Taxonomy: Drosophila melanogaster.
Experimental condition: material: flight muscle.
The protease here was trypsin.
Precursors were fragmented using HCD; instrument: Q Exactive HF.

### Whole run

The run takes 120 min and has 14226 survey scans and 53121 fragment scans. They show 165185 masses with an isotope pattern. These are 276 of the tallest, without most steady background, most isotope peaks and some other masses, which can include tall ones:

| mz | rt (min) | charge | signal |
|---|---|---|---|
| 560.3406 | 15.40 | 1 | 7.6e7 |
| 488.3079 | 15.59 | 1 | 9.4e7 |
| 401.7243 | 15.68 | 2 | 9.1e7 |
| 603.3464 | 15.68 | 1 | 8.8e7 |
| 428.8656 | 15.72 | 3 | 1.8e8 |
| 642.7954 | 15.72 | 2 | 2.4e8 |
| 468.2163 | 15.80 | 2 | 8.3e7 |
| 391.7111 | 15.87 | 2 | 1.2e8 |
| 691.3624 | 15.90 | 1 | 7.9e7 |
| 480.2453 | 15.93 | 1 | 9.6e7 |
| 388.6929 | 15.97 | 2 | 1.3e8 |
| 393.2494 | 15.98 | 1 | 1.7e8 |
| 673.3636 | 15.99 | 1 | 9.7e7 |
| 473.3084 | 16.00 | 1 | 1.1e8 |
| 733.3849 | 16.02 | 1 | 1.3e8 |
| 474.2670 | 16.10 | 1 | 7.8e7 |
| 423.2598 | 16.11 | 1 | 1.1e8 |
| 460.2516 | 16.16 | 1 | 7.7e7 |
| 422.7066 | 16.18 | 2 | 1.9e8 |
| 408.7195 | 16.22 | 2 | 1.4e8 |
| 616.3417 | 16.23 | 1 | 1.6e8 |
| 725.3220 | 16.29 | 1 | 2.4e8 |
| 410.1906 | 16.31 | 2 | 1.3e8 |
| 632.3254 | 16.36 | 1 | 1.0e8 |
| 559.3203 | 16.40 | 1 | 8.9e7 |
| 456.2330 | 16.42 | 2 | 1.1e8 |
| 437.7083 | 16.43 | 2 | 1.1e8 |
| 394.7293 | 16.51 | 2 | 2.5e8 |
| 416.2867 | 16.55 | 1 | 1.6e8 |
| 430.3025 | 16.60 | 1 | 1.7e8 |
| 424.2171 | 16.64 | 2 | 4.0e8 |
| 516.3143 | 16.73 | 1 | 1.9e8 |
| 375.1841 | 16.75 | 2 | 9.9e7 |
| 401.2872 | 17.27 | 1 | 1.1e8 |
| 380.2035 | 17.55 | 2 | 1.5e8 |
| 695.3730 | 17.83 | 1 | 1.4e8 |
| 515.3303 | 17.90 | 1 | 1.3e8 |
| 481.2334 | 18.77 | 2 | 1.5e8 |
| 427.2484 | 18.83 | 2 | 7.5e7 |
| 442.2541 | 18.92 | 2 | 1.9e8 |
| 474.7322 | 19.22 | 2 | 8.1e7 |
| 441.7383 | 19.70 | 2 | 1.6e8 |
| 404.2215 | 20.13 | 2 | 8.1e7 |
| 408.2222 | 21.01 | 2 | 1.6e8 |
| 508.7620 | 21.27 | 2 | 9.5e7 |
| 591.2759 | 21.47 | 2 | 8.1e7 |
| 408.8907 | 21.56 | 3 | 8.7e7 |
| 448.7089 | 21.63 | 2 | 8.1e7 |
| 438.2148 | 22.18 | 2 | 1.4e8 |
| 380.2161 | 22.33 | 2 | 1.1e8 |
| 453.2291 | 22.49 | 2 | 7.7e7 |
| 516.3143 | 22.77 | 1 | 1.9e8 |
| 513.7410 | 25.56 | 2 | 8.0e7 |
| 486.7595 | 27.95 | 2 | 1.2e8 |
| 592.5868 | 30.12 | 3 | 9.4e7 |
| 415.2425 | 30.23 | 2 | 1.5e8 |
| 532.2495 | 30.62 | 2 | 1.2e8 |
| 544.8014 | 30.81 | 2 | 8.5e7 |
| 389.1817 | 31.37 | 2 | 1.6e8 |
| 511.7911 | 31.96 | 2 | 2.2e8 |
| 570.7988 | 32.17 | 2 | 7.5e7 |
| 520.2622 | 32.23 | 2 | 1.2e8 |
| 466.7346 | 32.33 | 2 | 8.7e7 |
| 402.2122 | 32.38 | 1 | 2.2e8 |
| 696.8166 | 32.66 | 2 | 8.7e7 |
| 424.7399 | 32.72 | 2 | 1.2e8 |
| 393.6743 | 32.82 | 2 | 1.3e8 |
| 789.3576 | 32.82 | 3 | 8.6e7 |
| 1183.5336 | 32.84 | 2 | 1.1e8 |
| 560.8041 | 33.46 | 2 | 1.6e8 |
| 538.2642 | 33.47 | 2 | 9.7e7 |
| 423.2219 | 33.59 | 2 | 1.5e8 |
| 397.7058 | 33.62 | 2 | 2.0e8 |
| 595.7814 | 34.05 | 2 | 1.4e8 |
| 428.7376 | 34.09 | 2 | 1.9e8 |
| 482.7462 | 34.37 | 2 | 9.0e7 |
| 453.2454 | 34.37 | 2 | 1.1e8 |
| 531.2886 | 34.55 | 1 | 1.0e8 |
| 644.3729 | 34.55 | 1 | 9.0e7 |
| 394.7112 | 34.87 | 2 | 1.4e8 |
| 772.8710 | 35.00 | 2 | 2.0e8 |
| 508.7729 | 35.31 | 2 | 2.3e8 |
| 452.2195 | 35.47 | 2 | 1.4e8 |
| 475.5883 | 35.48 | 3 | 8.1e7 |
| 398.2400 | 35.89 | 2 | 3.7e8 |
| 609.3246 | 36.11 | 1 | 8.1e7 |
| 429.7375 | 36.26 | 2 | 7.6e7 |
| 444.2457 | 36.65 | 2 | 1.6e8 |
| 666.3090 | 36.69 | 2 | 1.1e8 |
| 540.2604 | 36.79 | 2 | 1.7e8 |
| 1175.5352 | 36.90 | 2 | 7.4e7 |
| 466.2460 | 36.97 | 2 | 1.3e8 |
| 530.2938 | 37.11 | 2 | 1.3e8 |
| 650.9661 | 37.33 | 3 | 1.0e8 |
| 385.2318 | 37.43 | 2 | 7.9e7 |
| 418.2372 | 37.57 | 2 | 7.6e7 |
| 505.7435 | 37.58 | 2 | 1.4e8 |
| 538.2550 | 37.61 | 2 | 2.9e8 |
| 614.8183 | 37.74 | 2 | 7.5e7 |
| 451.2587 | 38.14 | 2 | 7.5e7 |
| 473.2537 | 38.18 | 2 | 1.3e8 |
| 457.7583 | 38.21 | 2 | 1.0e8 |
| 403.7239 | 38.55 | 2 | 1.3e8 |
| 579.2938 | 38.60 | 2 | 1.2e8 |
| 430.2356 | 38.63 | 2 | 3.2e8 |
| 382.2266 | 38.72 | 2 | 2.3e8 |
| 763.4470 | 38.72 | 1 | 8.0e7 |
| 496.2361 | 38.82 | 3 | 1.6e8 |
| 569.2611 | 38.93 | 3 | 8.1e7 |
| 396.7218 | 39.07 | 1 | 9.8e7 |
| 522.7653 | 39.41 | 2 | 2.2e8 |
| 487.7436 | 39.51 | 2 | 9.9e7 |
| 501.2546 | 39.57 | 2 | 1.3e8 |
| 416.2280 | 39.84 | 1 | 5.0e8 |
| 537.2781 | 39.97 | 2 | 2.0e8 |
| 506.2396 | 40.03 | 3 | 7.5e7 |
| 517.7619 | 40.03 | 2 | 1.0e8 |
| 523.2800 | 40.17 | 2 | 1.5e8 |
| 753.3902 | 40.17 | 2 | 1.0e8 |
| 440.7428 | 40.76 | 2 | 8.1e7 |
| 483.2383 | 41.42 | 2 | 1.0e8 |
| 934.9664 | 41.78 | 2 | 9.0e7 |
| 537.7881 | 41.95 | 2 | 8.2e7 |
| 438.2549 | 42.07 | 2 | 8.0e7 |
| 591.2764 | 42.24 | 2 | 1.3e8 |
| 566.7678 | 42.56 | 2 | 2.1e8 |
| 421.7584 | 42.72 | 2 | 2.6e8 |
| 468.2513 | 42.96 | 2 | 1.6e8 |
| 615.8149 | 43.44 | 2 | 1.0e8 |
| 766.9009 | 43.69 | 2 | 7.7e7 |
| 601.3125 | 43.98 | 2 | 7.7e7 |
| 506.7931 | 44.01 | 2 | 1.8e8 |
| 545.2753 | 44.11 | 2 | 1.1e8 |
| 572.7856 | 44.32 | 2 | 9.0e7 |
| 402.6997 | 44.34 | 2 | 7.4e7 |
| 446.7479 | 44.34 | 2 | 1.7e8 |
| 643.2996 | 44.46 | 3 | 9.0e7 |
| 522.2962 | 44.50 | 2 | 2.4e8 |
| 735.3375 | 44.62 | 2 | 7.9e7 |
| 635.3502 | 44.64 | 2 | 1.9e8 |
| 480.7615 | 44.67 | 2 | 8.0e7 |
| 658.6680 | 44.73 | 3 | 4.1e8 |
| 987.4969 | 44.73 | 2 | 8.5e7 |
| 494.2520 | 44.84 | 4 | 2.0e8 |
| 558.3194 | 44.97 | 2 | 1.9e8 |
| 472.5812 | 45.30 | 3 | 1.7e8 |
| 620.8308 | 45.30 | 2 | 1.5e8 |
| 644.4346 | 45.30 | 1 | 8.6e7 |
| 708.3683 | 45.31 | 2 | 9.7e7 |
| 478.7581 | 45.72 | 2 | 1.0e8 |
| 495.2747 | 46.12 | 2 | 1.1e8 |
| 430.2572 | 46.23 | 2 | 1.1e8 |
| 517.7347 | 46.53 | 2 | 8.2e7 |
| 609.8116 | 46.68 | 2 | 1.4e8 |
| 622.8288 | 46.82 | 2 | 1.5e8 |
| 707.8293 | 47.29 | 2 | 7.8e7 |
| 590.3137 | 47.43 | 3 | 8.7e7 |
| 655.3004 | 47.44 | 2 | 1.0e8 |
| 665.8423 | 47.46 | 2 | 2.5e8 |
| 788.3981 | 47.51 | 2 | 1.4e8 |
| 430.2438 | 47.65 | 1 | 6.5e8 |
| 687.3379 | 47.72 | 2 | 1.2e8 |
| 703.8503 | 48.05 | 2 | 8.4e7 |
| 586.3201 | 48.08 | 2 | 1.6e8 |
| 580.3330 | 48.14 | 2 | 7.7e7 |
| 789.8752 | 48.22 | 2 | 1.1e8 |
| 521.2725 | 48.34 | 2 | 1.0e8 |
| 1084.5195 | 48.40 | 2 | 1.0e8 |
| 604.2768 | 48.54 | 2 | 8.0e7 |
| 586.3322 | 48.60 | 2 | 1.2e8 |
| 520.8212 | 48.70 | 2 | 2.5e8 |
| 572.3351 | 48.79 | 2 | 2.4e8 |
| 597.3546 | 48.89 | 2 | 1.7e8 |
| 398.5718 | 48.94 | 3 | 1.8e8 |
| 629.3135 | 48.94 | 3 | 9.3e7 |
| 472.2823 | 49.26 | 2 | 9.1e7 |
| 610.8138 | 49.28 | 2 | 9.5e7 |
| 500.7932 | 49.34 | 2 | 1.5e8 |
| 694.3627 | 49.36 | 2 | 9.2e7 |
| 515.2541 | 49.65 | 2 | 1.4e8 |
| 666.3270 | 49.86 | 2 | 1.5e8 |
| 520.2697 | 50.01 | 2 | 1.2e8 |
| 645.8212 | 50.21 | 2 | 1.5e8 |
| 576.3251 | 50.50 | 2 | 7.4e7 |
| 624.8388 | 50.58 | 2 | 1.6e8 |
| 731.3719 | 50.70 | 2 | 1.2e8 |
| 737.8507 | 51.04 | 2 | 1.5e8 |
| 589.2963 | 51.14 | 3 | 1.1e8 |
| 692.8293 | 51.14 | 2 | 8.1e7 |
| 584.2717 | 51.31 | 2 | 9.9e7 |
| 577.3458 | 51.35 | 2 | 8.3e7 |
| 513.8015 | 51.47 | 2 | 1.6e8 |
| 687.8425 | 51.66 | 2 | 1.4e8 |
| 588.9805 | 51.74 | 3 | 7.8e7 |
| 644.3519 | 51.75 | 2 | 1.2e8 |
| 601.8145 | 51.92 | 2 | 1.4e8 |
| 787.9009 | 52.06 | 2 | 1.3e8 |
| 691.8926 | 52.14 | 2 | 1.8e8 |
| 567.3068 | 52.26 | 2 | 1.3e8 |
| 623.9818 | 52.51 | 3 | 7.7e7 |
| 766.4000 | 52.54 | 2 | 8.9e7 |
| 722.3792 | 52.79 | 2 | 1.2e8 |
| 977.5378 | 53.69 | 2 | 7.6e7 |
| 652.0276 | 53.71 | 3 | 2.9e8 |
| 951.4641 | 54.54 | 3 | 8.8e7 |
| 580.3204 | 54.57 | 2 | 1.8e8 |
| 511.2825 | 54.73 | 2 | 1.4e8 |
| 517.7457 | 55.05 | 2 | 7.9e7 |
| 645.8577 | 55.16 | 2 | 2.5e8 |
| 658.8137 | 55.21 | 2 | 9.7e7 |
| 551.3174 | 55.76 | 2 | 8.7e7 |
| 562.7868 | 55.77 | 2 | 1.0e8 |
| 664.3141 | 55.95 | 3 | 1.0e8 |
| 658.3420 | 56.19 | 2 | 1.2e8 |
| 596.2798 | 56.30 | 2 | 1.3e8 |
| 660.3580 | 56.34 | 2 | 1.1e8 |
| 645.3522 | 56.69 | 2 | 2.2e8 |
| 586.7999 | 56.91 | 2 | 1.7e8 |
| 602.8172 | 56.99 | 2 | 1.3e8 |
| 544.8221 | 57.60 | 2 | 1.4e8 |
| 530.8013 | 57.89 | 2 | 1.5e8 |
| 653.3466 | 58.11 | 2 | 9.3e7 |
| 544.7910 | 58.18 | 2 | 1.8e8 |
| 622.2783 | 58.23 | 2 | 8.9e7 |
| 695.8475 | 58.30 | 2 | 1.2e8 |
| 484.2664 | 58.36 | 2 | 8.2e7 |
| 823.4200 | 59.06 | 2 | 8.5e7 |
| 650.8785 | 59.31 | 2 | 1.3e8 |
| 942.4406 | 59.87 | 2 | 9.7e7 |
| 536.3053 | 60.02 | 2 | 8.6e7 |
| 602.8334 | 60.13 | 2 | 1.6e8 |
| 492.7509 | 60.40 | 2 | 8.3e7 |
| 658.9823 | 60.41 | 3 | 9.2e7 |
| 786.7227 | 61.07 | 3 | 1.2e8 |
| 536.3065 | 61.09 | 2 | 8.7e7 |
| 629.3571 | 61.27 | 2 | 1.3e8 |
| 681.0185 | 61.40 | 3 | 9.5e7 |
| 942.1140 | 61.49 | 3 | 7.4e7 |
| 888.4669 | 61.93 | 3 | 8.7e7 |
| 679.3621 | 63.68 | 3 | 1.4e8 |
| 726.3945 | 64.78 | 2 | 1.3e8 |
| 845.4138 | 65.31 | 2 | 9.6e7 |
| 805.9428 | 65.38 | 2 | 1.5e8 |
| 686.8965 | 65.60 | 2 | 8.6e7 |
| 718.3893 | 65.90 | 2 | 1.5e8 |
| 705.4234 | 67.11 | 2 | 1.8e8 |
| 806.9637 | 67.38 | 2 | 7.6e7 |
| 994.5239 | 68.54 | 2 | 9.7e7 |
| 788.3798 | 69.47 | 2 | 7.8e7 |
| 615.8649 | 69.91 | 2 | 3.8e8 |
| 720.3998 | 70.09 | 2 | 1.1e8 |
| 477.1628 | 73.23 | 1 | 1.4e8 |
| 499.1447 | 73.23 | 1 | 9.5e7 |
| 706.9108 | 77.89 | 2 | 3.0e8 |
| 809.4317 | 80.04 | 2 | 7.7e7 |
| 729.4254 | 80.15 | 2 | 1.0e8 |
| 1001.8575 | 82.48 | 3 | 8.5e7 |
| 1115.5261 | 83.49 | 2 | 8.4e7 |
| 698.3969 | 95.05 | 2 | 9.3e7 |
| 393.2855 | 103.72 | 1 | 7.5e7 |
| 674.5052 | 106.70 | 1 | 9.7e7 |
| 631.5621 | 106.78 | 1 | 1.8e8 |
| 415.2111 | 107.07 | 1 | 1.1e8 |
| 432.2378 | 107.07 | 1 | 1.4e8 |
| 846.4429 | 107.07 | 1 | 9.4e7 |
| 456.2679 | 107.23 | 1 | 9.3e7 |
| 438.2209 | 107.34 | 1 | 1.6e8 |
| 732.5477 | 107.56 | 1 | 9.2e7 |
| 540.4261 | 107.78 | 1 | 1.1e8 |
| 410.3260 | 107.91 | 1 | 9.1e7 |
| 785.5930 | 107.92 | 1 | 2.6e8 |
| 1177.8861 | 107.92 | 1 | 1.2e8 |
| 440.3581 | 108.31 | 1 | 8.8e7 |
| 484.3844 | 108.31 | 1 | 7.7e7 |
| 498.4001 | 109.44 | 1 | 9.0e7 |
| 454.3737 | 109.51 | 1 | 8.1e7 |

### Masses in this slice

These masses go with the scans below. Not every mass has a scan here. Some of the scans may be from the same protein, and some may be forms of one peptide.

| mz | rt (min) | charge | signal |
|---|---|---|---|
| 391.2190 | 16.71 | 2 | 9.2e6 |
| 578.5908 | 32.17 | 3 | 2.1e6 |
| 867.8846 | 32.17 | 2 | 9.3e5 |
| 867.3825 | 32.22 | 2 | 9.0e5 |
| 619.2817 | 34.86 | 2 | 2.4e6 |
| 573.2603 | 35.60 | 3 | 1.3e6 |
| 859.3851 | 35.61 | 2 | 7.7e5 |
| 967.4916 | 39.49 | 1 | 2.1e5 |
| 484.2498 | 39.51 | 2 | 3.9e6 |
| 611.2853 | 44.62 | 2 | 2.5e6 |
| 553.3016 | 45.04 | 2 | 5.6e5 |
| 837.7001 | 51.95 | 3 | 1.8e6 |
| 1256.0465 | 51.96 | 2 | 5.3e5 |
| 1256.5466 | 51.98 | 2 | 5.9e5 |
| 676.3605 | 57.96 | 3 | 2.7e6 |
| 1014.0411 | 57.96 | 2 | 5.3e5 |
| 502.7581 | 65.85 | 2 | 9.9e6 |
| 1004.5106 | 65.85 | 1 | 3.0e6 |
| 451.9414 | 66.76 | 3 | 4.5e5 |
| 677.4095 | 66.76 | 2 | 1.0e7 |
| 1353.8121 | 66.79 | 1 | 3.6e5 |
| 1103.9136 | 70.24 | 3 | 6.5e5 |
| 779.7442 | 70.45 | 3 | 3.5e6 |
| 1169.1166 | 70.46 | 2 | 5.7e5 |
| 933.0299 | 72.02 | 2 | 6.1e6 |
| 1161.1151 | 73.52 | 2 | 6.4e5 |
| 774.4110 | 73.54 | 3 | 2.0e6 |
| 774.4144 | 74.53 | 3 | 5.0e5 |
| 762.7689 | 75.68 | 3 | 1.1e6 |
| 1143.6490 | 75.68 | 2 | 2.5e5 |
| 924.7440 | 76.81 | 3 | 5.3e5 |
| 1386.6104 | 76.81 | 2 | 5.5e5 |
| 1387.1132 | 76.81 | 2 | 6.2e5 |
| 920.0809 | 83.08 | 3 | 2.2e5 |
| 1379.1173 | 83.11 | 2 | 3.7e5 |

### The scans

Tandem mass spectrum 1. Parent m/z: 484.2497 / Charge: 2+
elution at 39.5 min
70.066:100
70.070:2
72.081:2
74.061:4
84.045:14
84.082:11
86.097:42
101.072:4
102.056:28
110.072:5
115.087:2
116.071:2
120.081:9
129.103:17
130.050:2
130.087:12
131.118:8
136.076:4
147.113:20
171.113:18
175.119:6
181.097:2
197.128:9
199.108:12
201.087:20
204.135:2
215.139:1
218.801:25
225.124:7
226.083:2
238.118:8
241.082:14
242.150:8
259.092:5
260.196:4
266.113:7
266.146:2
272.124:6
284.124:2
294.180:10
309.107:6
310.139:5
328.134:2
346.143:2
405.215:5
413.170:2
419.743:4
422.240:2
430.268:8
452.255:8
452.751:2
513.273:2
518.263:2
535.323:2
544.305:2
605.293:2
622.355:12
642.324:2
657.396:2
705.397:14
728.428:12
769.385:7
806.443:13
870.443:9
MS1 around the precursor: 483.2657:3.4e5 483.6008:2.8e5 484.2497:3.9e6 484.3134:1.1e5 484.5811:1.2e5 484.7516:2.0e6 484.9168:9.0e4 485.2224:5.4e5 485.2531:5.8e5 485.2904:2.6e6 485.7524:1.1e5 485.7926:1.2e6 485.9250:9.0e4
Assignment: PTM[Oxidation]SLQFK (high)
Protein: Fatty acid synthase (FASN1, B7Z001)
Fragment matches: imm P 70.066; imm T 74.061; imm Q-NH3 84.045; imm K-NH3 84.082; imm L/I 86.097; imm Q 101.072; imm F 120.081; y1-H2O 129.103; y1-NH3 130.087; y1 147.113; a2 171.113; b2-H2O 181.097; b2 199.108; internal LQ 242.150; y2 294.180; b3-H2O 328.134; b3 346.143; y3-NH3 405.215; y3 422.240; y4 535.323; y5 622.355; y6-CH4SO 705.397; y6 769.385; y7-CH4SO 806.443; y7 870.443

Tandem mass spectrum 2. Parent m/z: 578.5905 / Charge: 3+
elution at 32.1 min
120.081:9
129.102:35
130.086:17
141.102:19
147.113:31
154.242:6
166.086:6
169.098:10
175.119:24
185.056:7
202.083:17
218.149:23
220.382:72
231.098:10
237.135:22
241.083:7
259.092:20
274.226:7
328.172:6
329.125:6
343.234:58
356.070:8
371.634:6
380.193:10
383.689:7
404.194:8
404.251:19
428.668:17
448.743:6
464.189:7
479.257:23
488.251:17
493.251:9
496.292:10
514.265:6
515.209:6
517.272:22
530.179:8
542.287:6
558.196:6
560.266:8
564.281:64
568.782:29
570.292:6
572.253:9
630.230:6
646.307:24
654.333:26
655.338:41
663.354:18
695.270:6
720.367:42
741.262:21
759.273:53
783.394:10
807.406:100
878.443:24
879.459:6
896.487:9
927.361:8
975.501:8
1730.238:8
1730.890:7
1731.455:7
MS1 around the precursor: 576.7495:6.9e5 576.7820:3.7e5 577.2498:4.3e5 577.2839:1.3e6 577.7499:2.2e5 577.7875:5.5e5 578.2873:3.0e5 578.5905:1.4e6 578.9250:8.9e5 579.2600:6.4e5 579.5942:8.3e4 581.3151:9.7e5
Assignment: SNM[Oxidation]GHSEPASGVC[Carbamidomethyl]SVAK (high)
Protein: Fatty acid synthase (FASN1, B7Z001)
Fragment matches: y1-H2O 129.102; y1-NH3 130.086; internal PA-CO 141.102; y1 147.113; internal PA 169.098; b2-NH3 185.056; b2 202.083; y2 218.149; y4 404.251; b8^2+ 428.668; b9^2+ 464.189; y10^2+ 488.251; y5 564.281; internal PASGVC[Carbamidomethyl] 572.253; b6 630.230; y6 663.354; y7 720.367; b7-H2O 741.262; b7 759.273; y8 807.406; y9 878.443; b9 927.361; y10 975.501

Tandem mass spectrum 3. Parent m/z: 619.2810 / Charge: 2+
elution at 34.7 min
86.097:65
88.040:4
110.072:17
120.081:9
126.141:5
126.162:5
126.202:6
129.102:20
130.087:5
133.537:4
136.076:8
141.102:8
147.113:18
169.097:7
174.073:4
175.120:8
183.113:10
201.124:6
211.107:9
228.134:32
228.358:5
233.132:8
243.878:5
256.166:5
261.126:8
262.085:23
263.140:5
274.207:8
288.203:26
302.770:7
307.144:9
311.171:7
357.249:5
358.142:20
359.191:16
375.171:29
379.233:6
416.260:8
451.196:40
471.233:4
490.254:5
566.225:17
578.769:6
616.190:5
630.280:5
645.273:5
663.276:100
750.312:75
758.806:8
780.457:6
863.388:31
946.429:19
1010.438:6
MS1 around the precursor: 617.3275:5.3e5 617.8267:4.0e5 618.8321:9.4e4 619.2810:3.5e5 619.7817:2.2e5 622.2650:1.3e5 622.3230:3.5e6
Assignment: LNM[Oxidation]LSPDGSC[Carbamidomethyl]K (high)
Protein: Fatty acid synthase (FASN1, B7Z001)
Fragment matches: imm L/I 86.097; imm D 88.040; y1-H2O 129.102; y1-NH3 130.087; y1 147.113; internal LS-H2O 183.113; internal LS 201.124; b2-NH3 211.107; b2 228.134; internal M[Oxidation]L-CO 233.132; internal M[Oxidation]L 261.126; internal NM[Oxidation] 262.085; y2 307.144; b3-CH4SO 311.171; b3-NH3 358.142; b3 375.171; y4 451.196; b4-NH3 471.233; y5 566.225; y6-H2O 645.273; y6 663.276; y7 750.312; y8 863.388; y9-CH4SO 946.429; y9 1010.438

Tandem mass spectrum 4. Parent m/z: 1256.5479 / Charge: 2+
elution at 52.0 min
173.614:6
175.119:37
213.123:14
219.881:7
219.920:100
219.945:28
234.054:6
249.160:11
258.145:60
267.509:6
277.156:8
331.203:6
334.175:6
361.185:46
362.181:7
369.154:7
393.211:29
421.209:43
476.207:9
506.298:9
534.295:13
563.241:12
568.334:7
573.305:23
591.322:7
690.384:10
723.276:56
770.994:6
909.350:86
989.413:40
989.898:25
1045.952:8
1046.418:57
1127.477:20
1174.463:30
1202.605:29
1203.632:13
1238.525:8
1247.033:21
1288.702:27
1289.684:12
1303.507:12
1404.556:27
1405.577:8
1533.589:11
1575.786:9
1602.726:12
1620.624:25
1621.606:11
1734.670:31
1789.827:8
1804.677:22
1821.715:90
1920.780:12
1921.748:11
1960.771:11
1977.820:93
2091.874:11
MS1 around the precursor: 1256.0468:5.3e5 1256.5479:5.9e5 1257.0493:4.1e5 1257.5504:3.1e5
Assignment: TGVYIGVSNSETEQHWC[Carbamidomethyl]SDADR isolated at M+1 (high)
Protein: Fatty acid synthase (FASN1, B7Z001)
Fragment matches: y1 175.119; internal YI-CO 249.160; b3 258.145; internal YI 277.156; internal YIG 334.175; y3 361.185; a4 393.211; b4 421.209; y4 476.207; a5 506.298; b5 534.295; y5 563.241; b6-H2O 573.305; b6 591.322; b7 690.384; y6 723.276; y7 909.350; y17^2+ 989.413; y18^2+ 1045.952; y8 1046.418; y19^2+ 1127.477; y9 1174.463; precursor-H2O^2+ 1247.033; y10 1303.507; y11 1404.556; y12 1533.589; b15 1602.726; y13 1620.624; y14 1734.670; y15-NH3 1804.677; y15 1821.715; y16 1920.780; y17-NH3 1960.771; y17 1977.820

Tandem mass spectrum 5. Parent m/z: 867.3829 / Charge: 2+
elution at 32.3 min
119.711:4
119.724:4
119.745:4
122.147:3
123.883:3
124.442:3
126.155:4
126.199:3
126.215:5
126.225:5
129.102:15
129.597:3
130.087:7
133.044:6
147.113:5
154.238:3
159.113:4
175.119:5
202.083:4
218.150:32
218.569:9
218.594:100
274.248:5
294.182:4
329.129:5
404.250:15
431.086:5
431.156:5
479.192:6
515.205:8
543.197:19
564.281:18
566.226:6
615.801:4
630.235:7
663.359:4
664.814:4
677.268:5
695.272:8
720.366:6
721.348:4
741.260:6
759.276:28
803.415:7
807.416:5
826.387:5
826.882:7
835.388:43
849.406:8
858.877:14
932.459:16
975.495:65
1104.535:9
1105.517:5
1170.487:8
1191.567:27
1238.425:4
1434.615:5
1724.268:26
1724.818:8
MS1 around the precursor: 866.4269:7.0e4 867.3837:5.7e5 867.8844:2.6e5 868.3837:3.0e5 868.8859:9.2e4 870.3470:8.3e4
The same neutral mass as scan 2, in a different charge state and at about the same time. The peaks in common include that scan's y1, y2, y4, y5, y6, y7, y8 and y10.
Assignment: SNM[Oxidation]GHSEPASGVC[Carbamidomethyl]SVAK (high)
Protein: Fatty acid synthase (FASN1, B7Z001)
Fragment matches: y1-H2O 129.102; y1-NH3 130.087; imm C(cam) 133.044; y1 147.113; b2 202.083; y2 218.150; y4 404.250; a5 515.205; b5 543.197; y5 564.281; b6 630.235; y6 663.359; y13^2+ 664.814; b7-CH4SO 695.272; y7 720.366; b7-H2O 741.260; b7 759.276; y8 807.416; precursor-CH4SO^2+ 835.388; precursor-NH3^2+ 858.877; y10 975.495; y11 1104.535; b12 1170.487; y12 1191.567

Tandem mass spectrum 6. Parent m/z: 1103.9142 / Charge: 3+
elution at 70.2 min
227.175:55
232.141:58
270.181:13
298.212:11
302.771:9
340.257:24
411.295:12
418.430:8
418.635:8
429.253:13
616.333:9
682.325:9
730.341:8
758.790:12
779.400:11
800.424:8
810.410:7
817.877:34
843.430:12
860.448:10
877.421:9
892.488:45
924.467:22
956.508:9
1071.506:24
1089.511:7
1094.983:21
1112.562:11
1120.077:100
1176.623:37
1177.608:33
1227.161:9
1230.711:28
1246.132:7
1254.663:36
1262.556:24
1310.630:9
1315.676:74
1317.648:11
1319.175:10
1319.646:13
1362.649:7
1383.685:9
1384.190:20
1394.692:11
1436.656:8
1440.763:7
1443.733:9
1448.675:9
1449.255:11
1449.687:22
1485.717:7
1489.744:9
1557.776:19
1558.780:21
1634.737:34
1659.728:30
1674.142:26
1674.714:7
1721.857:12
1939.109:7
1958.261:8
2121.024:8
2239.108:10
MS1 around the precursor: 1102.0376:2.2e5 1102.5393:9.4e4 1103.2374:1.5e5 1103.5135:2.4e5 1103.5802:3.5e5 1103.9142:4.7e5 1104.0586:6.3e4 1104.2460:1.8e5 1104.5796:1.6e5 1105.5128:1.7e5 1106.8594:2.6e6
Assignment: ILIAMEEGVIPGNLHYNKPNPDLYGLVDGR isolated at M+2 (high)
Protein: Fatty acid synthase (FASN1, B7Z001)
Fragment matches: b2 227.175; y2 232.141; internal GVI 270.181; internal LIA 298.212; b3 340.257; b4 411.295; internal LIAM 429.253; y6 616.333; internal PGNLHY 682.325; y7 779.400; b7 800.424; y8 892.488; b17-NH3^2+ 924.467; b9 956.508; y20^2+ 1120.077; y21^2+ 1176.623; y23-NH3^2+ 1246.132; y23^2+ 1254.663; y12 1315.676; y24^2+ 1319.175; y25^2+ 1383.685; y25^2+ isotope 1384.190; y13 1443.733; y14 1557.776; b29-NH3^2+ 1558.780; y20 2239.108

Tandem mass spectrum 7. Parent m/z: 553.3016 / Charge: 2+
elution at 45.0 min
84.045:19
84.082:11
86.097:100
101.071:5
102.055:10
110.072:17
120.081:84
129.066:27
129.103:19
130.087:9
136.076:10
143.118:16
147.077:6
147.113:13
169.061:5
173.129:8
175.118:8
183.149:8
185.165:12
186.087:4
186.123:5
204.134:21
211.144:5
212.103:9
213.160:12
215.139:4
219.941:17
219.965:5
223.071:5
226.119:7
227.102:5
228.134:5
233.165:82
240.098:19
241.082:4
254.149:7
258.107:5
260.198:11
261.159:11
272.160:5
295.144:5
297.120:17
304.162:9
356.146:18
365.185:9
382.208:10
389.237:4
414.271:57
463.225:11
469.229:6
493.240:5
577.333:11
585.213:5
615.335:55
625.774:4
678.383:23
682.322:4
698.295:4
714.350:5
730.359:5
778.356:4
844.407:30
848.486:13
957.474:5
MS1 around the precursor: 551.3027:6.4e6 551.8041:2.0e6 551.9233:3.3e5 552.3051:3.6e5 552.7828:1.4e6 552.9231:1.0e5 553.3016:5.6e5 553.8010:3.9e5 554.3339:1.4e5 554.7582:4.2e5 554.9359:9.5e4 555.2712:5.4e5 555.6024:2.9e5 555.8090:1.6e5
Assignment: EQGITYPIGK (fairly high)
Protein: Fatty acid synthase (FASN1, B7Z001)
Fragment matches: imm E-H2O 84.045; imm K-NH3 84.082; imm L/I 86.097; imm Q 101.071; a1 102.055; y1-H2O 129.103; y1-NH3 130.087; imm Y 136.076; y1 147.113; y2-H2O 186.123; y2 204.134; b2-H2O 240.098; b2-NH3 241.082; internal GIT-H2O 254.149; b2 258.107; internal GIT 272.160; b3-H2O 297.120; y4 414.271; y5 577.333; y6 678.383; y8 848.486

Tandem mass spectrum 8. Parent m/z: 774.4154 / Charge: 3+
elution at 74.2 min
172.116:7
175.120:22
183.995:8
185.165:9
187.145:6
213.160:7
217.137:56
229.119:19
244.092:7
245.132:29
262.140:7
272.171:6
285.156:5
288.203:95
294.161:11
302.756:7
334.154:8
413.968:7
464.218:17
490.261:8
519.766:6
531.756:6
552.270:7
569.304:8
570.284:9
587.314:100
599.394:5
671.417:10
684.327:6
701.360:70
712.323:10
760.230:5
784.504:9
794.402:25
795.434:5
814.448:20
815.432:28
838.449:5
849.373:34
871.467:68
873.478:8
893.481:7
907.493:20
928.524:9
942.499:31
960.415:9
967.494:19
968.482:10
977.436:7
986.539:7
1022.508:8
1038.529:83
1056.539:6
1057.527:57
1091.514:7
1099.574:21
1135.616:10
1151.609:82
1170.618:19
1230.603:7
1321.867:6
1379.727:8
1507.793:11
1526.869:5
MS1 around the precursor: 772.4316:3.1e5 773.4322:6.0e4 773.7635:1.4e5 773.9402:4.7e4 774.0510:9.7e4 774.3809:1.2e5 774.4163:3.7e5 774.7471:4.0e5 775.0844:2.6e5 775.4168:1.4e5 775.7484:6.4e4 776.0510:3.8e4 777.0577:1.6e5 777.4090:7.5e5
Assignment: MLLELTHEAIIDAGLNPSDLR (fairly high)
Protein: Fatty acid synthase (FASN1, B7Z001)
Fragment matches: y1 175.120; a2 217.137; internal ID 229.119; internal DAG 244.092; b2 245.132; y5-H2O^2+ 285.156; y2 288.203; y5^2+ 294.161; y4 490.261; b9^2+ 519.766; y5-H2O 569.304; y5-NH3 570.284; y5 587.314; y6-NH3 684.327; y6 701.360; y7 814.448; b7 838.449; y8 871.467; b17-H2O^2+ 907.493; y9 942.499; b8 967.494; b9 1038.529; y10 1057.527; b10 1151.609; y11 1170.618; b12 1379.727; b14 1507.793
Likely interfering peptide: KPEAIEFIGNMLQGNVDAMDK (3+), giving y2 262.140; y4 464.218; b7 815.432; y8 849.373; y9 977.436; b10 1099.574

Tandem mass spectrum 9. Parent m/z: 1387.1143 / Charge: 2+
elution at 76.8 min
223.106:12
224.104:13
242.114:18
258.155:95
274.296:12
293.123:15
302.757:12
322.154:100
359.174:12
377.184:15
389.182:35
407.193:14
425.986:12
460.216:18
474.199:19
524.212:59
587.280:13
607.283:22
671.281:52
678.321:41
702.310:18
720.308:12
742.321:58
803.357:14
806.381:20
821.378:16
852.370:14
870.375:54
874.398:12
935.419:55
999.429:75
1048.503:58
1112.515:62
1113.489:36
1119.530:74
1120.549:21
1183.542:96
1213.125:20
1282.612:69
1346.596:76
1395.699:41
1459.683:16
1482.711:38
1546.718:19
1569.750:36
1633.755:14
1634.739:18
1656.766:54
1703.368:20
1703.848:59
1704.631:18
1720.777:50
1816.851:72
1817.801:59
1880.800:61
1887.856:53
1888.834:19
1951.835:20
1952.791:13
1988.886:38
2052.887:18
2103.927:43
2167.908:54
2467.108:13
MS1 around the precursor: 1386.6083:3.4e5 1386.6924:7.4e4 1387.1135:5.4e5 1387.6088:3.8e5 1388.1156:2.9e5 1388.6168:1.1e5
Assignment: GPSYSIDTAC[Carbamidomethyl]SSSLYALEQAFSDM[Oxidation]R isolated at M+1 (high)
Protein: Fatty acid synthase (FASN1, B7Z001)
Fragment matches: b3-H2O 224.104; b3 242.114; y2-CH4SO 258.155; y2 322.154; y4-CH4SO 460.216; b5-H2O 474.199; y4 524.212; b6-H2O 587.280; y5-CH4SO 607.283; y5 671.281; y6-CH4SO 678.321; b7-H2O 702.310; b7 720.308; y6 742.321; b8-H2O 803.357; y7-CH4SO 806.381; b8 821.378; y7-H2O 852.370; y7 870.375; b9-H2O 874.398; y8-CH4SO 935.419; y8 999.429; y9-CH4SO 1048.503; y9 1112.515; y10 1183.542; y11 1346.596; y12 1459.683; y13-CH4SO 1482.711; y13 1546.718; y14-CH4SO 1569.750; y14 1633.755; y15 1720.777; y16 1880.800; y17-CH4SO 1887.856; y17 1951.835; y18-CH4SO 1988.886; y18 2052.887; y19-CH4SO 2103.927; y19 2167.908; y22-CH4SO 2467.108

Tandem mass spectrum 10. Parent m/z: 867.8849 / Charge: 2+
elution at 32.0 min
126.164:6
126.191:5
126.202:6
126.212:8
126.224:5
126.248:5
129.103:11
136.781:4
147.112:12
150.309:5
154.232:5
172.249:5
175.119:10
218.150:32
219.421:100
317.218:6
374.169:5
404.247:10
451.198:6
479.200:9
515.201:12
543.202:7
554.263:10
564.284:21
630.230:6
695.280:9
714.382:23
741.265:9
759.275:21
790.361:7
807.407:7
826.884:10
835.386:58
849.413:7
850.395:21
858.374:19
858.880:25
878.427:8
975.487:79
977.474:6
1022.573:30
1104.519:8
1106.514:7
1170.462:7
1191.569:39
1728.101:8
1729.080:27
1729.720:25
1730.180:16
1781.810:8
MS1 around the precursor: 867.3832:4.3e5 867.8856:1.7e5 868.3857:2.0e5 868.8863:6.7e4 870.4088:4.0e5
Assignment: SNM[Oxidation]GHSEPASGVC[Carbamidomethyl]SVAK isolated at M+1 (high)
Protein: Fatty acid synthase (FASN1, B7Z001)
Fragment matches: y1-H2O 129.103; y1 147.112; y2 218.150; y3 317.218; y4 404.247; b5-CH4SO 479.200; a5 515.201; b5 543.202; y5 564.284; b6 630.230; b7-H2O 741.265; b7 759.275; y8-NH3 790.361; y8 807.407; precursor-CH4SO^2+ 835.386; precursor-H2O^2+ 858.374; precursor-NH3^2+ 858.880; y9 878.427; y10 975.487; y11 1104.519; b12 1170.462; y12 1191.569

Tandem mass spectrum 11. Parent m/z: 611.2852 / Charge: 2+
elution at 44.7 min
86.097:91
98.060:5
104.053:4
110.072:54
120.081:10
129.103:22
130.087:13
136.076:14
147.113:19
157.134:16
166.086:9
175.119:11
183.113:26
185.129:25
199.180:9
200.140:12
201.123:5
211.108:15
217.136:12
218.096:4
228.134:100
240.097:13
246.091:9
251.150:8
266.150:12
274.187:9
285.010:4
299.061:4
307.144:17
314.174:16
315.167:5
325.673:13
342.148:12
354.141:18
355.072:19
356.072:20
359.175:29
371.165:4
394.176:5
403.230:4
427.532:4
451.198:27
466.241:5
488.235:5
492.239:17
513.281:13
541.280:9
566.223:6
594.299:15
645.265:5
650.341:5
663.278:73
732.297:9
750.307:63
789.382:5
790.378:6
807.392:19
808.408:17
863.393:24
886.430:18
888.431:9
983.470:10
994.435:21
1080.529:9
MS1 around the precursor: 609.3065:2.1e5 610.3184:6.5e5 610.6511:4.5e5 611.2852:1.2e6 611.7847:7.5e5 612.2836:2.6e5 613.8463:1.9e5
Against scan 3, the neutral mass is about 15.99 Da lighter. Shared peaks include scan 3's b2, y1, y2, y4, y5, y6, y7 and y8. Shifted by that mass: scan 3's b3 to 359.175, y9 to 994.435.
Assignment: LNMLSPDGSC[Carbamidomethyl]K (high)
Protein: Fatty acid synthase (FASN1, B7Z001)
Fragment matches: imm L/I 86.097; imm M 104.053; y1-H2O 129.103; y1-NH3 130.087; y1 147.113; internal LS-H2O 183.113; a2 200.140; internal LS 201.123; b2-NH3 211.108; internal NM-CO 218.096; b2 228.134; internal NM 246.091; y2 307.144; b3-NH3 342.148; b3 359.175; y3 394.176; y4 451.198; b5-H2O 541.280; y5 566.223; y6-H2O 645.265; y6 663.278; y7-H2O 732.297; y7 750.307; y8 863.393; y9 994.435

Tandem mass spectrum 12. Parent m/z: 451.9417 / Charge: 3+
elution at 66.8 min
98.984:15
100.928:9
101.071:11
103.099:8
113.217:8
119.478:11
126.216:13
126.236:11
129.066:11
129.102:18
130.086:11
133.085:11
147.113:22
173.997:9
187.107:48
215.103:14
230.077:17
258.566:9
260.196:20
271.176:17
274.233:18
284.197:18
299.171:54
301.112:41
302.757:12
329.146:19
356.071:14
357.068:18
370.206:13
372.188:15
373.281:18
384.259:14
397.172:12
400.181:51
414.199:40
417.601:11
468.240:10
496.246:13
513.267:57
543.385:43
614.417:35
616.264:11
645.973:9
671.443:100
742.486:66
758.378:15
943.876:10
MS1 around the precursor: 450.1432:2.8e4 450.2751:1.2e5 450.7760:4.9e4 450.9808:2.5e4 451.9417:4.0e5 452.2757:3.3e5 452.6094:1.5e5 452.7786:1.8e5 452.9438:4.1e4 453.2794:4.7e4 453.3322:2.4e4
Assignment: VDNALVAGAGLILK (high)
Protein: Fatty acid synthase (FASN1, B7Z001)
Fragment matches: internal AG-CO 101.071; internal AG 129.066; y1-H2O 129.102; y1-NH3 130.086; y1 147.113; a2 187.107; b2 215.103; internal DN 230.077; y2 260.196; internal ALV 284.197; internal NAL 299.171; internal DNA 301.112; b3 329.146; a4 372.188; y3 373.281; b4 400.181; internal DNAL 414.199; b5-NH3 496.246; b5 513.267; y5 543.385; y6 614.417; y7 671.443; y8 742.486

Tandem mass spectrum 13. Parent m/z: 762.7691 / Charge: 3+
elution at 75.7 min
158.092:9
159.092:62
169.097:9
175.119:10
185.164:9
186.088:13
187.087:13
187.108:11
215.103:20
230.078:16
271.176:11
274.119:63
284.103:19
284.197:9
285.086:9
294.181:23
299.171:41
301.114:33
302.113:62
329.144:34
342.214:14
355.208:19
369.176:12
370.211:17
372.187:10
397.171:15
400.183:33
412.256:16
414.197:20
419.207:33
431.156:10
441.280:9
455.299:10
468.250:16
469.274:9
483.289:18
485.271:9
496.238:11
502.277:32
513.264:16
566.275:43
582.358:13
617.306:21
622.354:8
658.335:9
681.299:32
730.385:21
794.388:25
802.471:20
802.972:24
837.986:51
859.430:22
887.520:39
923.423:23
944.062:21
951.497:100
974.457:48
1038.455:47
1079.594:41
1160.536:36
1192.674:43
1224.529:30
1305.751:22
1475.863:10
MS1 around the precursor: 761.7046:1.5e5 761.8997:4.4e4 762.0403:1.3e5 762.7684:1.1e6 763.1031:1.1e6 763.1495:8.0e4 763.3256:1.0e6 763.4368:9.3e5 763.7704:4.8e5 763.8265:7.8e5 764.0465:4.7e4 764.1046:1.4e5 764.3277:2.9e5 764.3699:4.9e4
Compared with scan 12, the neutral mass is about 932.48 Da heavier. The peaks in common include scan 12's b2, b3, b4 and b5. Shifted by that mass: scan 12's y1 to 1079.594 (y9 here), y2 to 1192.674 (y10 here), y3 to 1305.751 (y11 here), y5 to 1475.863 (y13 here).
Assignment: VDNALVAGAGLILKPTMSLQFK (high)
Protein: Fatty acid synthase (FASN1, B7Z001)
Fragment matches: internal GAG 186.088; a2 187.108; b2 215.103; internal ALV 284.197; y2 294.181; internal NAL 299.171; internal DNA 301.114; b3 329.144; a4 372.187; b4 400.183; internal DNAL 414.197; y7-NH3^2+ 419.207; a5 485.271; b5-NH3 496.238; b5 513.264; y5 622.354; y15^2+ 802.471; y15^2+ isotope 802.972; y16^2+ 837.986; y17^2+ 887.520; y18^2+ 944.062; y8 951.497; y9 1079.594; y10 1192.674; y11 1305.751; y13 1475.863
Likely interfering peptide: DWWDELDFPM[Oxidation]R (2+), giving y1 175.119; b2 302.113; y4 566.275; y5 681.299; y6 794.388; y7 923.423; y8 1038.455; y9 1224.529

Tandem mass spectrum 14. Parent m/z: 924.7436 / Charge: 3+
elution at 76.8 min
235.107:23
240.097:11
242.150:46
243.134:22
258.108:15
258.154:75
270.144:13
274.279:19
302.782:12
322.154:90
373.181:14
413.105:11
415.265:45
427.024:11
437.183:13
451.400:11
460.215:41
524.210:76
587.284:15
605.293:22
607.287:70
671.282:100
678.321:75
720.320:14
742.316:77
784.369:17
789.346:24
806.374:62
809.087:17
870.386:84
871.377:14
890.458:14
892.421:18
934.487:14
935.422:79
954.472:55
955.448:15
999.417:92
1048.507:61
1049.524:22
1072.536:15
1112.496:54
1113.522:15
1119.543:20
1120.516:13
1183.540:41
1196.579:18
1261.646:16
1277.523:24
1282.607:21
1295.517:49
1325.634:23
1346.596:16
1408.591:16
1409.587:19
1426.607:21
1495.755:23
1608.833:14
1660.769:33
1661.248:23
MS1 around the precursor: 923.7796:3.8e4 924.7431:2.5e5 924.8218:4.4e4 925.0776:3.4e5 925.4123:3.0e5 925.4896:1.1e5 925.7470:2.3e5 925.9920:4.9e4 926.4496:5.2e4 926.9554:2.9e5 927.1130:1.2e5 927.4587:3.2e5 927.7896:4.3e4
Assignment: GPSYSIDTAC[Carbamidomethyl]SSSLYALEQAFSDM[Oxidation]R (high)
Protein: Fatty acid synthase (FASN1, B7Z001)
Fragment matches: internal YA 235.107; internal EQ-H2O 240.097; internal LE 243.134; internal EQ 258.108; y2-CH4SO 258.154; y2 322.154; y3-CH4SO 373.181; y3 437.183; y4-CH4SO 460.215; y4 524.210; b6-H2O 587.284; b6 605.293; y5-CH4SO 607.287; y5 671.282; y6-CH4SO 678.321; b7 720.320; y6 742.316; y7-CH4SO 806.374; y7 870.386; b9 892.421; y8-CH4SO 935.422; y8 999.417; y9-CH4SO 1048.507; y9 1112.496; y10-CH4SO 1119.543; y10 1183.540; y11-CH4SO 1282.607; b13-H2O 1295.517; y11 1346.596; b14-H2O 1408.591; b14-H2O isotope 1409.587; b14 1426.607

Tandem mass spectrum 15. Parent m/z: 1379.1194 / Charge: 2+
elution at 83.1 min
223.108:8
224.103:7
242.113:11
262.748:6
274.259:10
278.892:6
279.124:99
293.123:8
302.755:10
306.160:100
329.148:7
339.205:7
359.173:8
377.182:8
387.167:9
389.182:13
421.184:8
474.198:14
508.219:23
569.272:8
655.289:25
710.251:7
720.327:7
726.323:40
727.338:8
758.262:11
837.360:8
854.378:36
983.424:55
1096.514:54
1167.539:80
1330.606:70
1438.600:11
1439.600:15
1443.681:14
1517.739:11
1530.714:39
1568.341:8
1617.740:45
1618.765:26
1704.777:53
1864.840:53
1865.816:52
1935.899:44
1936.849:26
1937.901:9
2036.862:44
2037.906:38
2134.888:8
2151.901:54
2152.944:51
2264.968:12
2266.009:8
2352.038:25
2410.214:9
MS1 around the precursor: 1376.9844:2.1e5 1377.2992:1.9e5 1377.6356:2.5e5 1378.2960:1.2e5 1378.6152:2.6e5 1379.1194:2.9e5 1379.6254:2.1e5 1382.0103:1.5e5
Assignment: GPSYSIDTAC[Carbamidomethyl]SSSLYALEQAFSDMR isolated at M+1 (high)
Protein: Fatty acid synthase (FASN1, B7Z001)
Fragment matches: b3-H2O 224.103; b3 242.113; y2 306.160; b4-H2O 387.167; y3 421.184; b5-H2O 474.198; y4 508.219; y5 655.289; b7 720.327; y6 726.323; y7-NH3 837.360; y7 854.378; y8 983.424; y9 1096.514; y10 1167.539; y11 1330.606; y12 1443.681; y13 1530.714; y14 1617.740; y15 1704.777; y16 1864.840; y19-NH3 2134.888; y19 2151.901; y21 2352.038

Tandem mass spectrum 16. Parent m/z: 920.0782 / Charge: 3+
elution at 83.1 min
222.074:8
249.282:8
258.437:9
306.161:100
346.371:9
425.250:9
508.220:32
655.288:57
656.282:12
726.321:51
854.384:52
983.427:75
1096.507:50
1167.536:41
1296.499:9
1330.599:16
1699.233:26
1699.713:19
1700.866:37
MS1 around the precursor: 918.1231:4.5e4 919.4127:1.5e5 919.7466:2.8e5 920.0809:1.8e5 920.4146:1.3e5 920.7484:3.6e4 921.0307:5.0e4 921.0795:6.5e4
Assignment: GPSYSIDTAC[Carbamidomethyl]SSSLYALEQAFSDMR isolated at M+2 (fairly high)
Protein: Fatty acid synthase (FASN1, B7Z001)
Fragment matches: y2 306.161; y4 508.220; y5 655.288; y6 726.321; y7 854.384; y8 983.427; y9 1096.507; y10 1167.536; y11 1330.599

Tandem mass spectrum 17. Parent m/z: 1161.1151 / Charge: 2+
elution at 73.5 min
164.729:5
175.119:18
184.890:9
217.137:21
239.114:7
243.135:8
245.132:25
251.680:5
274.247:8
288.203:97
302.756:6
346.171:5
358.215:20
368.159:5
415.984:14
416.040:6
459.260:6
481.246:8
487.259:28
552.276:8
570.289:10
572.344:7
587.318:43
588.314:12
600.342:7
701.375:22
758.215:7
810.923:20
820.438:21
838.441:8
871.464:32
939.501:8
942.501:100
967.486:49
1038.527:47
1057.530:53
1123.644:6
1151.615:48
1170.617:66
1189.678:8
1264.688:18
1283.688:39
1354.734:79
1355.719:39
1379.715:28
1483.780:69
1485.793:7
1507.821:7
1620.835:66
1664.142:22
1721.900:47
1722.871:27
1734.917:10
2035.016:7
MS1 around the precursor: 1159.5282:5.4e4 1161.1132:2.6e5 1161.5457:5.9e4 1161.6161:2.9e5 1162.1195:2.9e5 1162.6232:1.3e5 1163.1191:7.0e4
The same neutral mass as scan 8, in a different charge state. Recurring here: that scan's b12, y1, y2, y5, y8, y9, y10 and y11.
Assignment: MLLELTHEAIIDAGLNPSDLR (high)
Protein: Fatty acid synthase (FASN1, B7Z001)
Fragment matches: y1 175.119; a2 217.137; internal TH 239.114; internal LE 243.135; b2 245.132; y2 288.203; b3 358.215; internal THE 368.159; b4 487.259; y5-NH3 570.289; a5 572.344; y5 587.318; b5 600.342; b7-H2O 820.438; b7 838.441; y8 871.464; a8 939.501; y9 942.501; b8 967.486; b9 1038.527; y10 1057.530; b10 1151.615; y11 1170.617; b11 1264.688; y12 1283.688; y13 1354.734; b12 1379.715; y14 1483.780; y16 1721.900; b16 1734.917

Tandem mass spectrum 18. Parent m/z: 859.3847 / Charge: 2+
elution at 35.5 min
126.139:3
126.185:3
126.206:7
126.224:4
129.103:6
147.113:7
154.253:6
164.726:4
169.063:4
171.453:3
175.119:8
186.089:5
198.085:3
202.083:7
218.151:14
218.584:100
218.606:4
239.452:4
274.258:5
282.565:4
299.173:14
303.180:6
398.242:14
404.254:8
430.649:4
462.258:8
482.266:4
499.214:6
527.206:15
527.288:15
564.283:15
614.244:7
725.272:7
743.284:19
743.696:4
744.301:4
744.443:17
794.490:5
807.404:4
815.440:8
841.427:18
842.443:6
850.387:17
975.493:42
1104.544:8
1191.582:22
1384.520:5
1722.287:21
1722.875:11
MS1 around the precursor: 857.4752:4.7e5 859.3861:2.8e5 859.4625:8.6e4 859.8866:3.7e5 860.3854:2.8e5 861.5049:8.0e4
Compared with scan 2, this peptide measures about 15.99 Da lighter. The peaks in common include scan 2's b2, y1, y2, y4, y5, y8 and y10. Moved by the same mass: scan 2's b6 to 614.244, b7 to 743.284.
Assignment: SNMGHSEPASGVC[Carbamidomethyl]SVAK (high)
Protein: Fatty acid synthase (FASN1, B7Z001)
Fragment matches: y1-H2O 129.103; y1 147.113; b2 202.083; y2 218.151; y4 404.254; a5 499.214; b5 527.206; y5 564.283; b6 614.244; b7-H2O 725.272; b7 743.284; y8 807.404; precursor-H2O^2+ 850.387; y10 975.493; y11 1104.544; y12 1191.582; b14-NH3 1384.520

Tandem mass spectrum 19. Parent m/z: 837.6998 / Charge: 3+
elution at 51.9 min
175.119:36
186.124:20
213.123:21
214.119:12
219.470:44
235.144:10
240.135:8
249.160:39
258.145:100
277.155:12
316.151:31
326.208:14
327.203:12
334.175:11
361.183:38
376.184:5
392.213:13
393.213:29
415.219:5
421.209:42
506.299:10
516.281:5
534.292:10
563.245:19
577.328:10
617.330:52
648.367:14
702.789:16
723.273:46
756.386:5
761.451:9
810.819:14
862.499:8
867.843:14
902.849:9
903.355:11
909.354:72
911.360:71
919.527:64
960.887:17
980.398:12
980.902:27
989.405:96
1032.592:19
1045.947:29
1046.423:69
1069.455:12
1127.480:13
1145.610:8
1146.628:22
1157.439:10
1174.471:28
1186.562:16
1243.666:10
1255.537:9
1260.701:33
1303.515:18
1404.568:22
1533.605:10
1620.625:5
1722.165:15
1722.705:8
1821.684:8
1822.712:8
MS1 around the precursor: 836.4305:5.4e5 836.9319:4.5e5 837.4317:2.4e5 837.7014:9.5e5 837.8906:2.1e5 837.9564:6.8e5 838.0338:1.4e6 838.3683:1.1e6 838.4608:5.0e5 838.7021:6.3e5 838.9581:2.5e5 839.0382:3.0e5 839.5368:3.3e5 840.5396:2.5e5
Assignment: TGVYIGVSNSETEQHWC[Carbamidomethyl]SDADR (high)
Protein: Fatty acid synthase (FASN1, B7Z001)
Fragment matches: y1 175.119; b3-H2O 240.135; internal YI-CO 249.160; b3 258.145; internal YI 277.155; internal YIG 334.175; y3 361.183; a4 393.213; b4 421.209; a5 506.299; b5-H2O 516.281; b5 534.292; y5 563.245; y11^2+ 702.789; y6 723.273; y13^2+ 810.819; y14^2+ 867.843; y15-NH3^2+ 902.849; y15-NH3^2+ isotope 903.355; y7 909.354; y15^2+ 911.360; y16^2+ 960.887; y17-H2O^2+ 980.398; y17-H2O^2+ isotope 980.902; y17^2+ 989.405; y18^2+ 1045.947; y19^2+ 1127.480; y9-NH3 1157.439; y9 1174.471; y10 1303.515; y11 1404.568; y12 1533.605; y13 1620.625

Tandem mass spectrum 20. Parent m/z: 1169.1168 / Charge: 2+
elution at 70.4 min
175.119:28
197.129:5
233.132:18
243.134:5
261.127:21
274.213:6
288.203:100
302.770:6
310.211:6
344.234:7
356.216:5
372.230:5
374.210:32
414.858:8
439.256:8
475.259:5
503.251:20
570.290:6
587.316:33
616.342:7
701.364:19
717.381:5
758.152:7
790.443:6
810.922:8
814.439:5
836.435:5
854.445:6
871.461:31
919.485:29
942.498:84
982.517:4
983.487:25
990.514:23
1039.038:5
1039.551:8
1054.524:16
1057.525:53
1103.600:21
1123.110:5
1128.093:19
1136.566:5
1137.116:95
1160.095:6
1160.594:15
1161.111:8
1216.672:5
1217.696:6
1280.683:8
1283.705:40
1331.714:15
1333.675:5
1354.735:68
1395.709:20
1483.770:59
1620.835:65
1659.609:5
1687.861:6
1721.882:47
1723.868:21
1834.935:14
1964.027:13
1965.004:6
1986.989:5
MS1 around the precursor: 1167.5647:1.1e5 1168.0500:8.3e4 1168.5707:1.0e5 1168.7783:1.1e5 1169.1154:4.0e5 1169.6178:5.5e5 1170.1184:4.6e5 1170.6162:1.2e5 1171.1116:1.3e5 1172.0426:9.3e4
Compared with scan 8, this peptide measures about 15.99 Da heavier. Recurring here: that scan's y1, y2, y5, y6, y7, y8, y9 and y10. Moved by the same mass: that scan's b2 to 261.127, b7 to 854.445, b8 to 983.487, b9 to 1054.524, b12 to 1395.709.
Assignment: M[Oxidation]LLELTHEAIIDAGLNPSDLR (fairly high)
Protein: Fatty acid synthase (FASN1, B7Z001)
Fragment matches: y1 175.119; b2-CH4SO 197.129; a2 233.132; internal LE 243.134; b2 261.127; y2 288.203; b3-CH4SO 310.211; internal LLE 356.216; b3 374.210; b4-CH4SO 439.256; a4 475.259; b4 503.251; y5-NH3 570.290; y5 587.316; b5 616.342; y6 701.364; b6 717.381; b7-CH4SO 790.443; y15^2+ 810.922; y7 814.439; b7-H2O 836.435; b7 854.445; y8 871.461; b8-CH4SO 919.485; y9 942.498; y18^2+ 982.517; b8 983.487; y19^2+ 1039.038; b9 1054.524; y10 1057.525; precursor-CH4SO^2+ 1137.116; precursor-H2O^2+ 1160.095; precursor-NH3^2+ 1160.594; b11 1280.683; y12 1283.705; b12-CH4SO 1331.714; y13 1354.735; b12 1395.709; y14 1483.770; y15 1620.835; y16 1721.882; y17 1834.935; y18 1964.027

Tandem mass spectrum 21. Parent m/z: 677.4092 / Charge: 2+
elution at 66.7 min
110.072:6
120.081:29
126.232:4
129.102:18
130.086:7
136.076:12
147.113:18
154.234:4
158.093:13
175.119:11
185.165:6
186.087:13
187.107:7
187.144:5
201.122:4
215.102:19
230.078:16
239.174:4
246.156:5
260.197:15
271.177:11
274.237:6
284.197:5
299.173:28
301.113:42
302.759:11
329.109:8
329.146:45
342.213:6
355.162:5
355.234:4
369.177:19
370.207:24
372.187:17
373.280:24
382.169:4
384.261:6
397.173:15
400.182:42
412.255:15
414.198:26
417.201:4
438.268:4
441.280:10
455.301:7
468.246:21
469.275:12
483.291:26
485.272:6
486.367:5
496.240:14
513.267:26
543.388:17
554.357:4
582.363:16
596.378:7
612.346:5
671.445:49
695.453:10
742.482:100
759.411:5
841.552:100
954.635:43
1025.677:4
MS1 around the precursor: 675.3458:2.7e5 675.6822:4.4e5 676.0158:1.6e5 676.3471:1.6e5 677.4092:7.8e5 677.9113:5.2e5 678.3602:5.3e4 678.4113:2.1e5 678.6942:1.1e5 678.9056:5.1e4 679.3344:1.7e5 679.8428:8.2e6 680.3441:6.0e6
The same neutral mass as scan 12, in a different charge state and at about the same time. The peaks in common include scan 12's b4, b5, y1, y2, y3, y5, y7 and y8.
Assignment: VDNALVAGAGLILK (high)
Protein: Fatty acid synthase (FASN1, B7Z001)
Fragment matches: y1-H2O 129.102; y1-NH3 130.086; y1 147.113; internal NA-CO 158.093; internal NA 186.087; a2 187.107; b2 215.102; internal DN 230.078; y2 260.197; internal ALV 284.197; internal NAL 299.173; internal DNA 301.113; b3 329.146; internal ALVA 355.234; a4 372.187; y3 373.280; b4-H2O 382.169; b4 400.182; internal DNAL 414.198; a5 485.272; y4 486.367; b5-NH3 496.240; b5 513.267; y5 543.388; y7 671.445; y8 742.482; y9 841.552; y10 954.635; y11 1025.677

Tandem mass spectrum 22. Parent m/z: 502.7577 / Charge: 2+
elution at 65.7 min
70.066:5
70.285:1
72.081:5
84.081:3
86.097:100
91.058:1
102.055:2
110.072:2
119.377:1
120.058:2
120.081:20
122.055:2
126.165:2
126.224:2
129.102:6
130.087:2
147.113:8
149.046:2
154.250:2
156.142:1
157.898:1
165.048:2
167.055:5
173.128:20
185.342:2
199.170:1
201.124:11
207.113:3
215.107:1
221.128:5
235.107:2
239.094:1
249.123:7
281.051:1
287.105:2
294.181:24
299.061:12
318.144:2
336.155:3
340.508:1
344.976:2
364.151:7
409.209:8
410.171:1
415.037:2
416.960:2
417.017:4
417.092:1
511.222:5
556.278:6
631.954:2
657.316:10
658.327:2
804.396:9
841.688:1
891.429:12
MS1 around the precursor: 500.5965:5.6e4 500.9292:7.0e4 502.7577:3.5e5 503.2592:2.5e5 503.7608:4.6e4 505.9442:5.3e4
Assignment: ISFTFDFK (high)
Protein: Fatty acid synthase (FASN1, B7Z001)
Fragment matches: imm K-NH3 84.081; imm L/I 86.097; imm F 120.081; y1-H2O 129.102; y1-NH3 130.087; y1 147.113; a2 173.128; b2 201.124; internal SF-CO 207.113; internal FT-CO 221.128; internal SF 235.107; internal FT 249.123; y2 294.181; internal SFT-H2O 318.144; internal SFT 336.155; internal TFD 364.151; y3 409.209; internal FDF 410.171; internal FTFD 511.222; y4 556.278; y6 804.396; y7 891.429

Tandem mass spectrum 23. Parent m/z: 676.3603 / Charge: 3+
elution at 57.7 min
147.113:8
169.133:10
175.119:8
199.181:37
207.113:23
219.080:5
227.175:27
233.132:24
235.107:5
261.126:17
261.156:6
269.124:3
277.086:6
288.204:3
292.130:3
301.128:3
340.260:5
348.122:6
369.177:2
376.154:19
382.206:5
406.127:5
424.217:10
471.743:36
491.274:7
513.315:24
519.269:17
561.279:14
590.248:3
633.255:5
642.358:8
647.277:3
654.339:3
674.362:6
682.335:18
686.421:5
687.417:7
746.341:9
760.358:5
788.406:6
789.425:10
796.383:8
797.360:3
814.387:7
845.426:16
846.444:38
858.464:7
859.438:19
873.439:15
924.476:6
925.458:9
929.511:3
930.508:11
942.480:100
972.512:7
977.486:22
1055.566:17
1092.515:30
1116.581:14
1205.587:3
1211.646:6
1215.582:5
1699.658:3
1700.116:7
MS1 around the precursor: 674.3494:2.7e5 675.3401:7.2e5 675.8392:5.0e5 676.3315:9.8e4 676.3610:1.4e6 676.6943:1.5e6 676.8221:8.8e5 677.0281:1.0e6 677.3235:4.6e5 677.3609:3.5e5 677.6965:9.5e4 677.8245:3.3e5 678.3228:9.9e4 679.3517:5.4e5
Assignment: ILIAM[Oxidation]EEGVIPGNLHYNK (high)
Protein: Fatty acid synthase (FASN1, B7Z001)
Fragment matches: y1 147.113; a2 199.181; internal AM[Oxidation] 219.080; b2 227.175; y2 261.156; internal PGN 269.124; internal M[Oxidation]E 277.086; internal HY 301.128; b3 340.260; internal AM[Oxidation]E 348.122; internal IPGN 382.206; internal M[Oxidation]EE 406.127; y3 424.217; y8^2+ 471.743; internal PGNLH 519.269; y4 561.279; y5 674.362; internal PGNLHY 682.335; y6 788.406; y7 845.426; b8 873.439; y8-NH3 925.458; y8 942.480; b9 972.512; y9 1055.566; y11 1211.646

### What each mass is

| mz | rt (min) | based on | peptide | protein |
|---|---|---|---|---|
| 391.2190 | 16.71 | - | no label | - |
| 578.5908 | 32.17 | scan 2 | SNM[Oxidation]GHSEPASGVC[Carbamidomethyl]SVAK | FASN1 |
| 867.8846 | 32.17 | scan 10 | SNM[Oxidation]GHSEPASGVC[Carbamidomethyl]SVAK isolated at M+1 | FASN1 |
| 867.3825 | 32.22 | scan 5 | SNM[Oxidation]GHSEPASGVC[Carbamidomethyl]SVAK | FASN1 |
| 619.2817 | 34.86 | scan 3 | LNM[Oxidation]LSPDGSC[Carbamidomethyl]K | FASN1 |
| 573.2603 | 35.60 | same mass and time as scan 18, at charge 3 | SNMGHSEPASGVC[Carbamidomethyl]SVAK | FASN1 |
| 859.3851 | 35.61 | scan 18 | SNMGHSEPASGVC[Carbamidomethyl]SVAK | FASN1 |
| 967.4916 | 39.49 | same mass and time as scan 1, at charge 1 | PTM[Oxidation]SLQFK | FASN1 |
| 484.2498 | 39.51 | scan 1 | PTM[Oxidation]SLQFK | FASN1 |
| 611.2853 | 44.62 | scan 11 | LNMLSPDGSC[Carbamidomethyl]K | FASN1 |
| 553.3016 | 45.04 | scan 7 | EQGITYPIGK | FASN1 |
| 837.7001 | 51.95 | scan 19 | TGVYIGVSNSETEQHWC[Carbamidomethyl]SDADR | FASN1 |
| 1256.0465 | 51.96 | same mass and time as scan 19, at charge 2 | TGVYIGVSNSETEQHWC[Carbamidomethyl]SDADR | FASN1 |
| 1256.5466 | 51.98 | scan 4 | TGVYIGVSNSETEQHWC[Carbamidomethyl]SDADR isolated at M+1 | FASN1 |
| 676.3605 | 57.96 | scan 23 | ILIAM[Oxidation]EEGVIPGNLHYNK | FASN1 |
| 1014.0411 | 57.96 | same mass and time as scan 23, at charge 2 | ILIAM[Oxidation]EEGVIPGNLHYNK | FASN1 |
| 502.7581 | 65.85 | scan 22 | ISFTFDFK | FASN1 |
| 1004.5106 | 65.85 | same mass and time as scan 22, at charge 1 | ISFTFDFK | FASN1 |
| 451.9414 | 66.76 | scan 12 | VDNALVAGAGLILK | FASN1 |
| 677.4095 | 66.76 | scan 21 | VDNALVAGAGLILK | FASN1 |
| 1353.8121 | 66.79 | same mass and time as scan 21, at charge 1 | VDNALVAGAGLILK | FASN1 |
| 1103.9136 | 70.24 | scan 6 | ILIAMEEGVIPGNLHYNKPNPDLYGLVDGR isolated at M+2 | FASN1 |
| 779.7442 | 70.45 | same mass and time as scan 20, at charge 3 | M[Oxidation]LLELTHEAIIDAGLNPSDLR | FASN1 |
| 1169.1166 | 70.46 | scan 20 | M[Oxidation]LLELTHEAIIDAGLNPSDLR | FASN1 |
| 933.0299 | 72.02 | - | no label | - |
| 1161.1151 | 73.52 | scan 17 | MLLELTHEAIIDAGLNPSDLR | FASN1 |
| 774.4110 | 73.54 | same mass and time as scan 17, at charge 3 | MLLELTHEAIIDAGLNPSDLR | FASN1 |
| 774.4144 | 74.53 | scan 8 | MLLELTHEAIIDAGLNPSDLR | FASN1 |
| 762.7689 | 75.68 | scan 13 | VDNALVAGAGLILKPTMSLQFK | FASN1 |
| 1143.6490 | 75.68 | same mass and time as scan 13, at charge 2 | VDNALVAGAGLILKPTMSLQFK | FASN1 |
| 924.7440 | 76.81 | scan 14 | GPSYSIDTAC[Carbamidomethyl]SSSLYALEQAFSDM[Oxidation]R | FASN1 |
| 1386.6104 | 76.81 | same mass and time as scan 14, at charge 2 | GPSYSIDTAC[Carbamidomethyl]SSSLYALEQAFSDM[Oxidation]R | FASN1 |
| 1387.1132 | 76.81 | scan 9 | GPSYSIDTAC[Carbamidomethyl]SSSLYALEQAFSDM[Oxidation]R isolated at M+1 | FASN1 |
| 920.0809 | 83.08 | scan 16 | GPSYSIDTAC[Carbamidomethyl]SSSLYALEQAFSDMR isolated at M+2 | FASN1 |
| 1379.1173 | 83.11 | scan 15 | GPSYSIDTAC[Carbamidomethyl]SSSLYALEQAFSDMR isolated at M+1 | FASN1 |

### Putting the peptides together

- Scans 1, 2, 3, 4, 5, 6, 7, 8, 9, 10, 11, 12, 13, 14, 15, 16, 17, 18, 19, 20, 21, 22 and 23: 12 peptides of Fatty acid synthase (FASN1, B7Z001). These scans cover residues 221-241, 245-266, 284-316, 320-341, 343-353, 398-407 and 467-513 of its 2540 residues.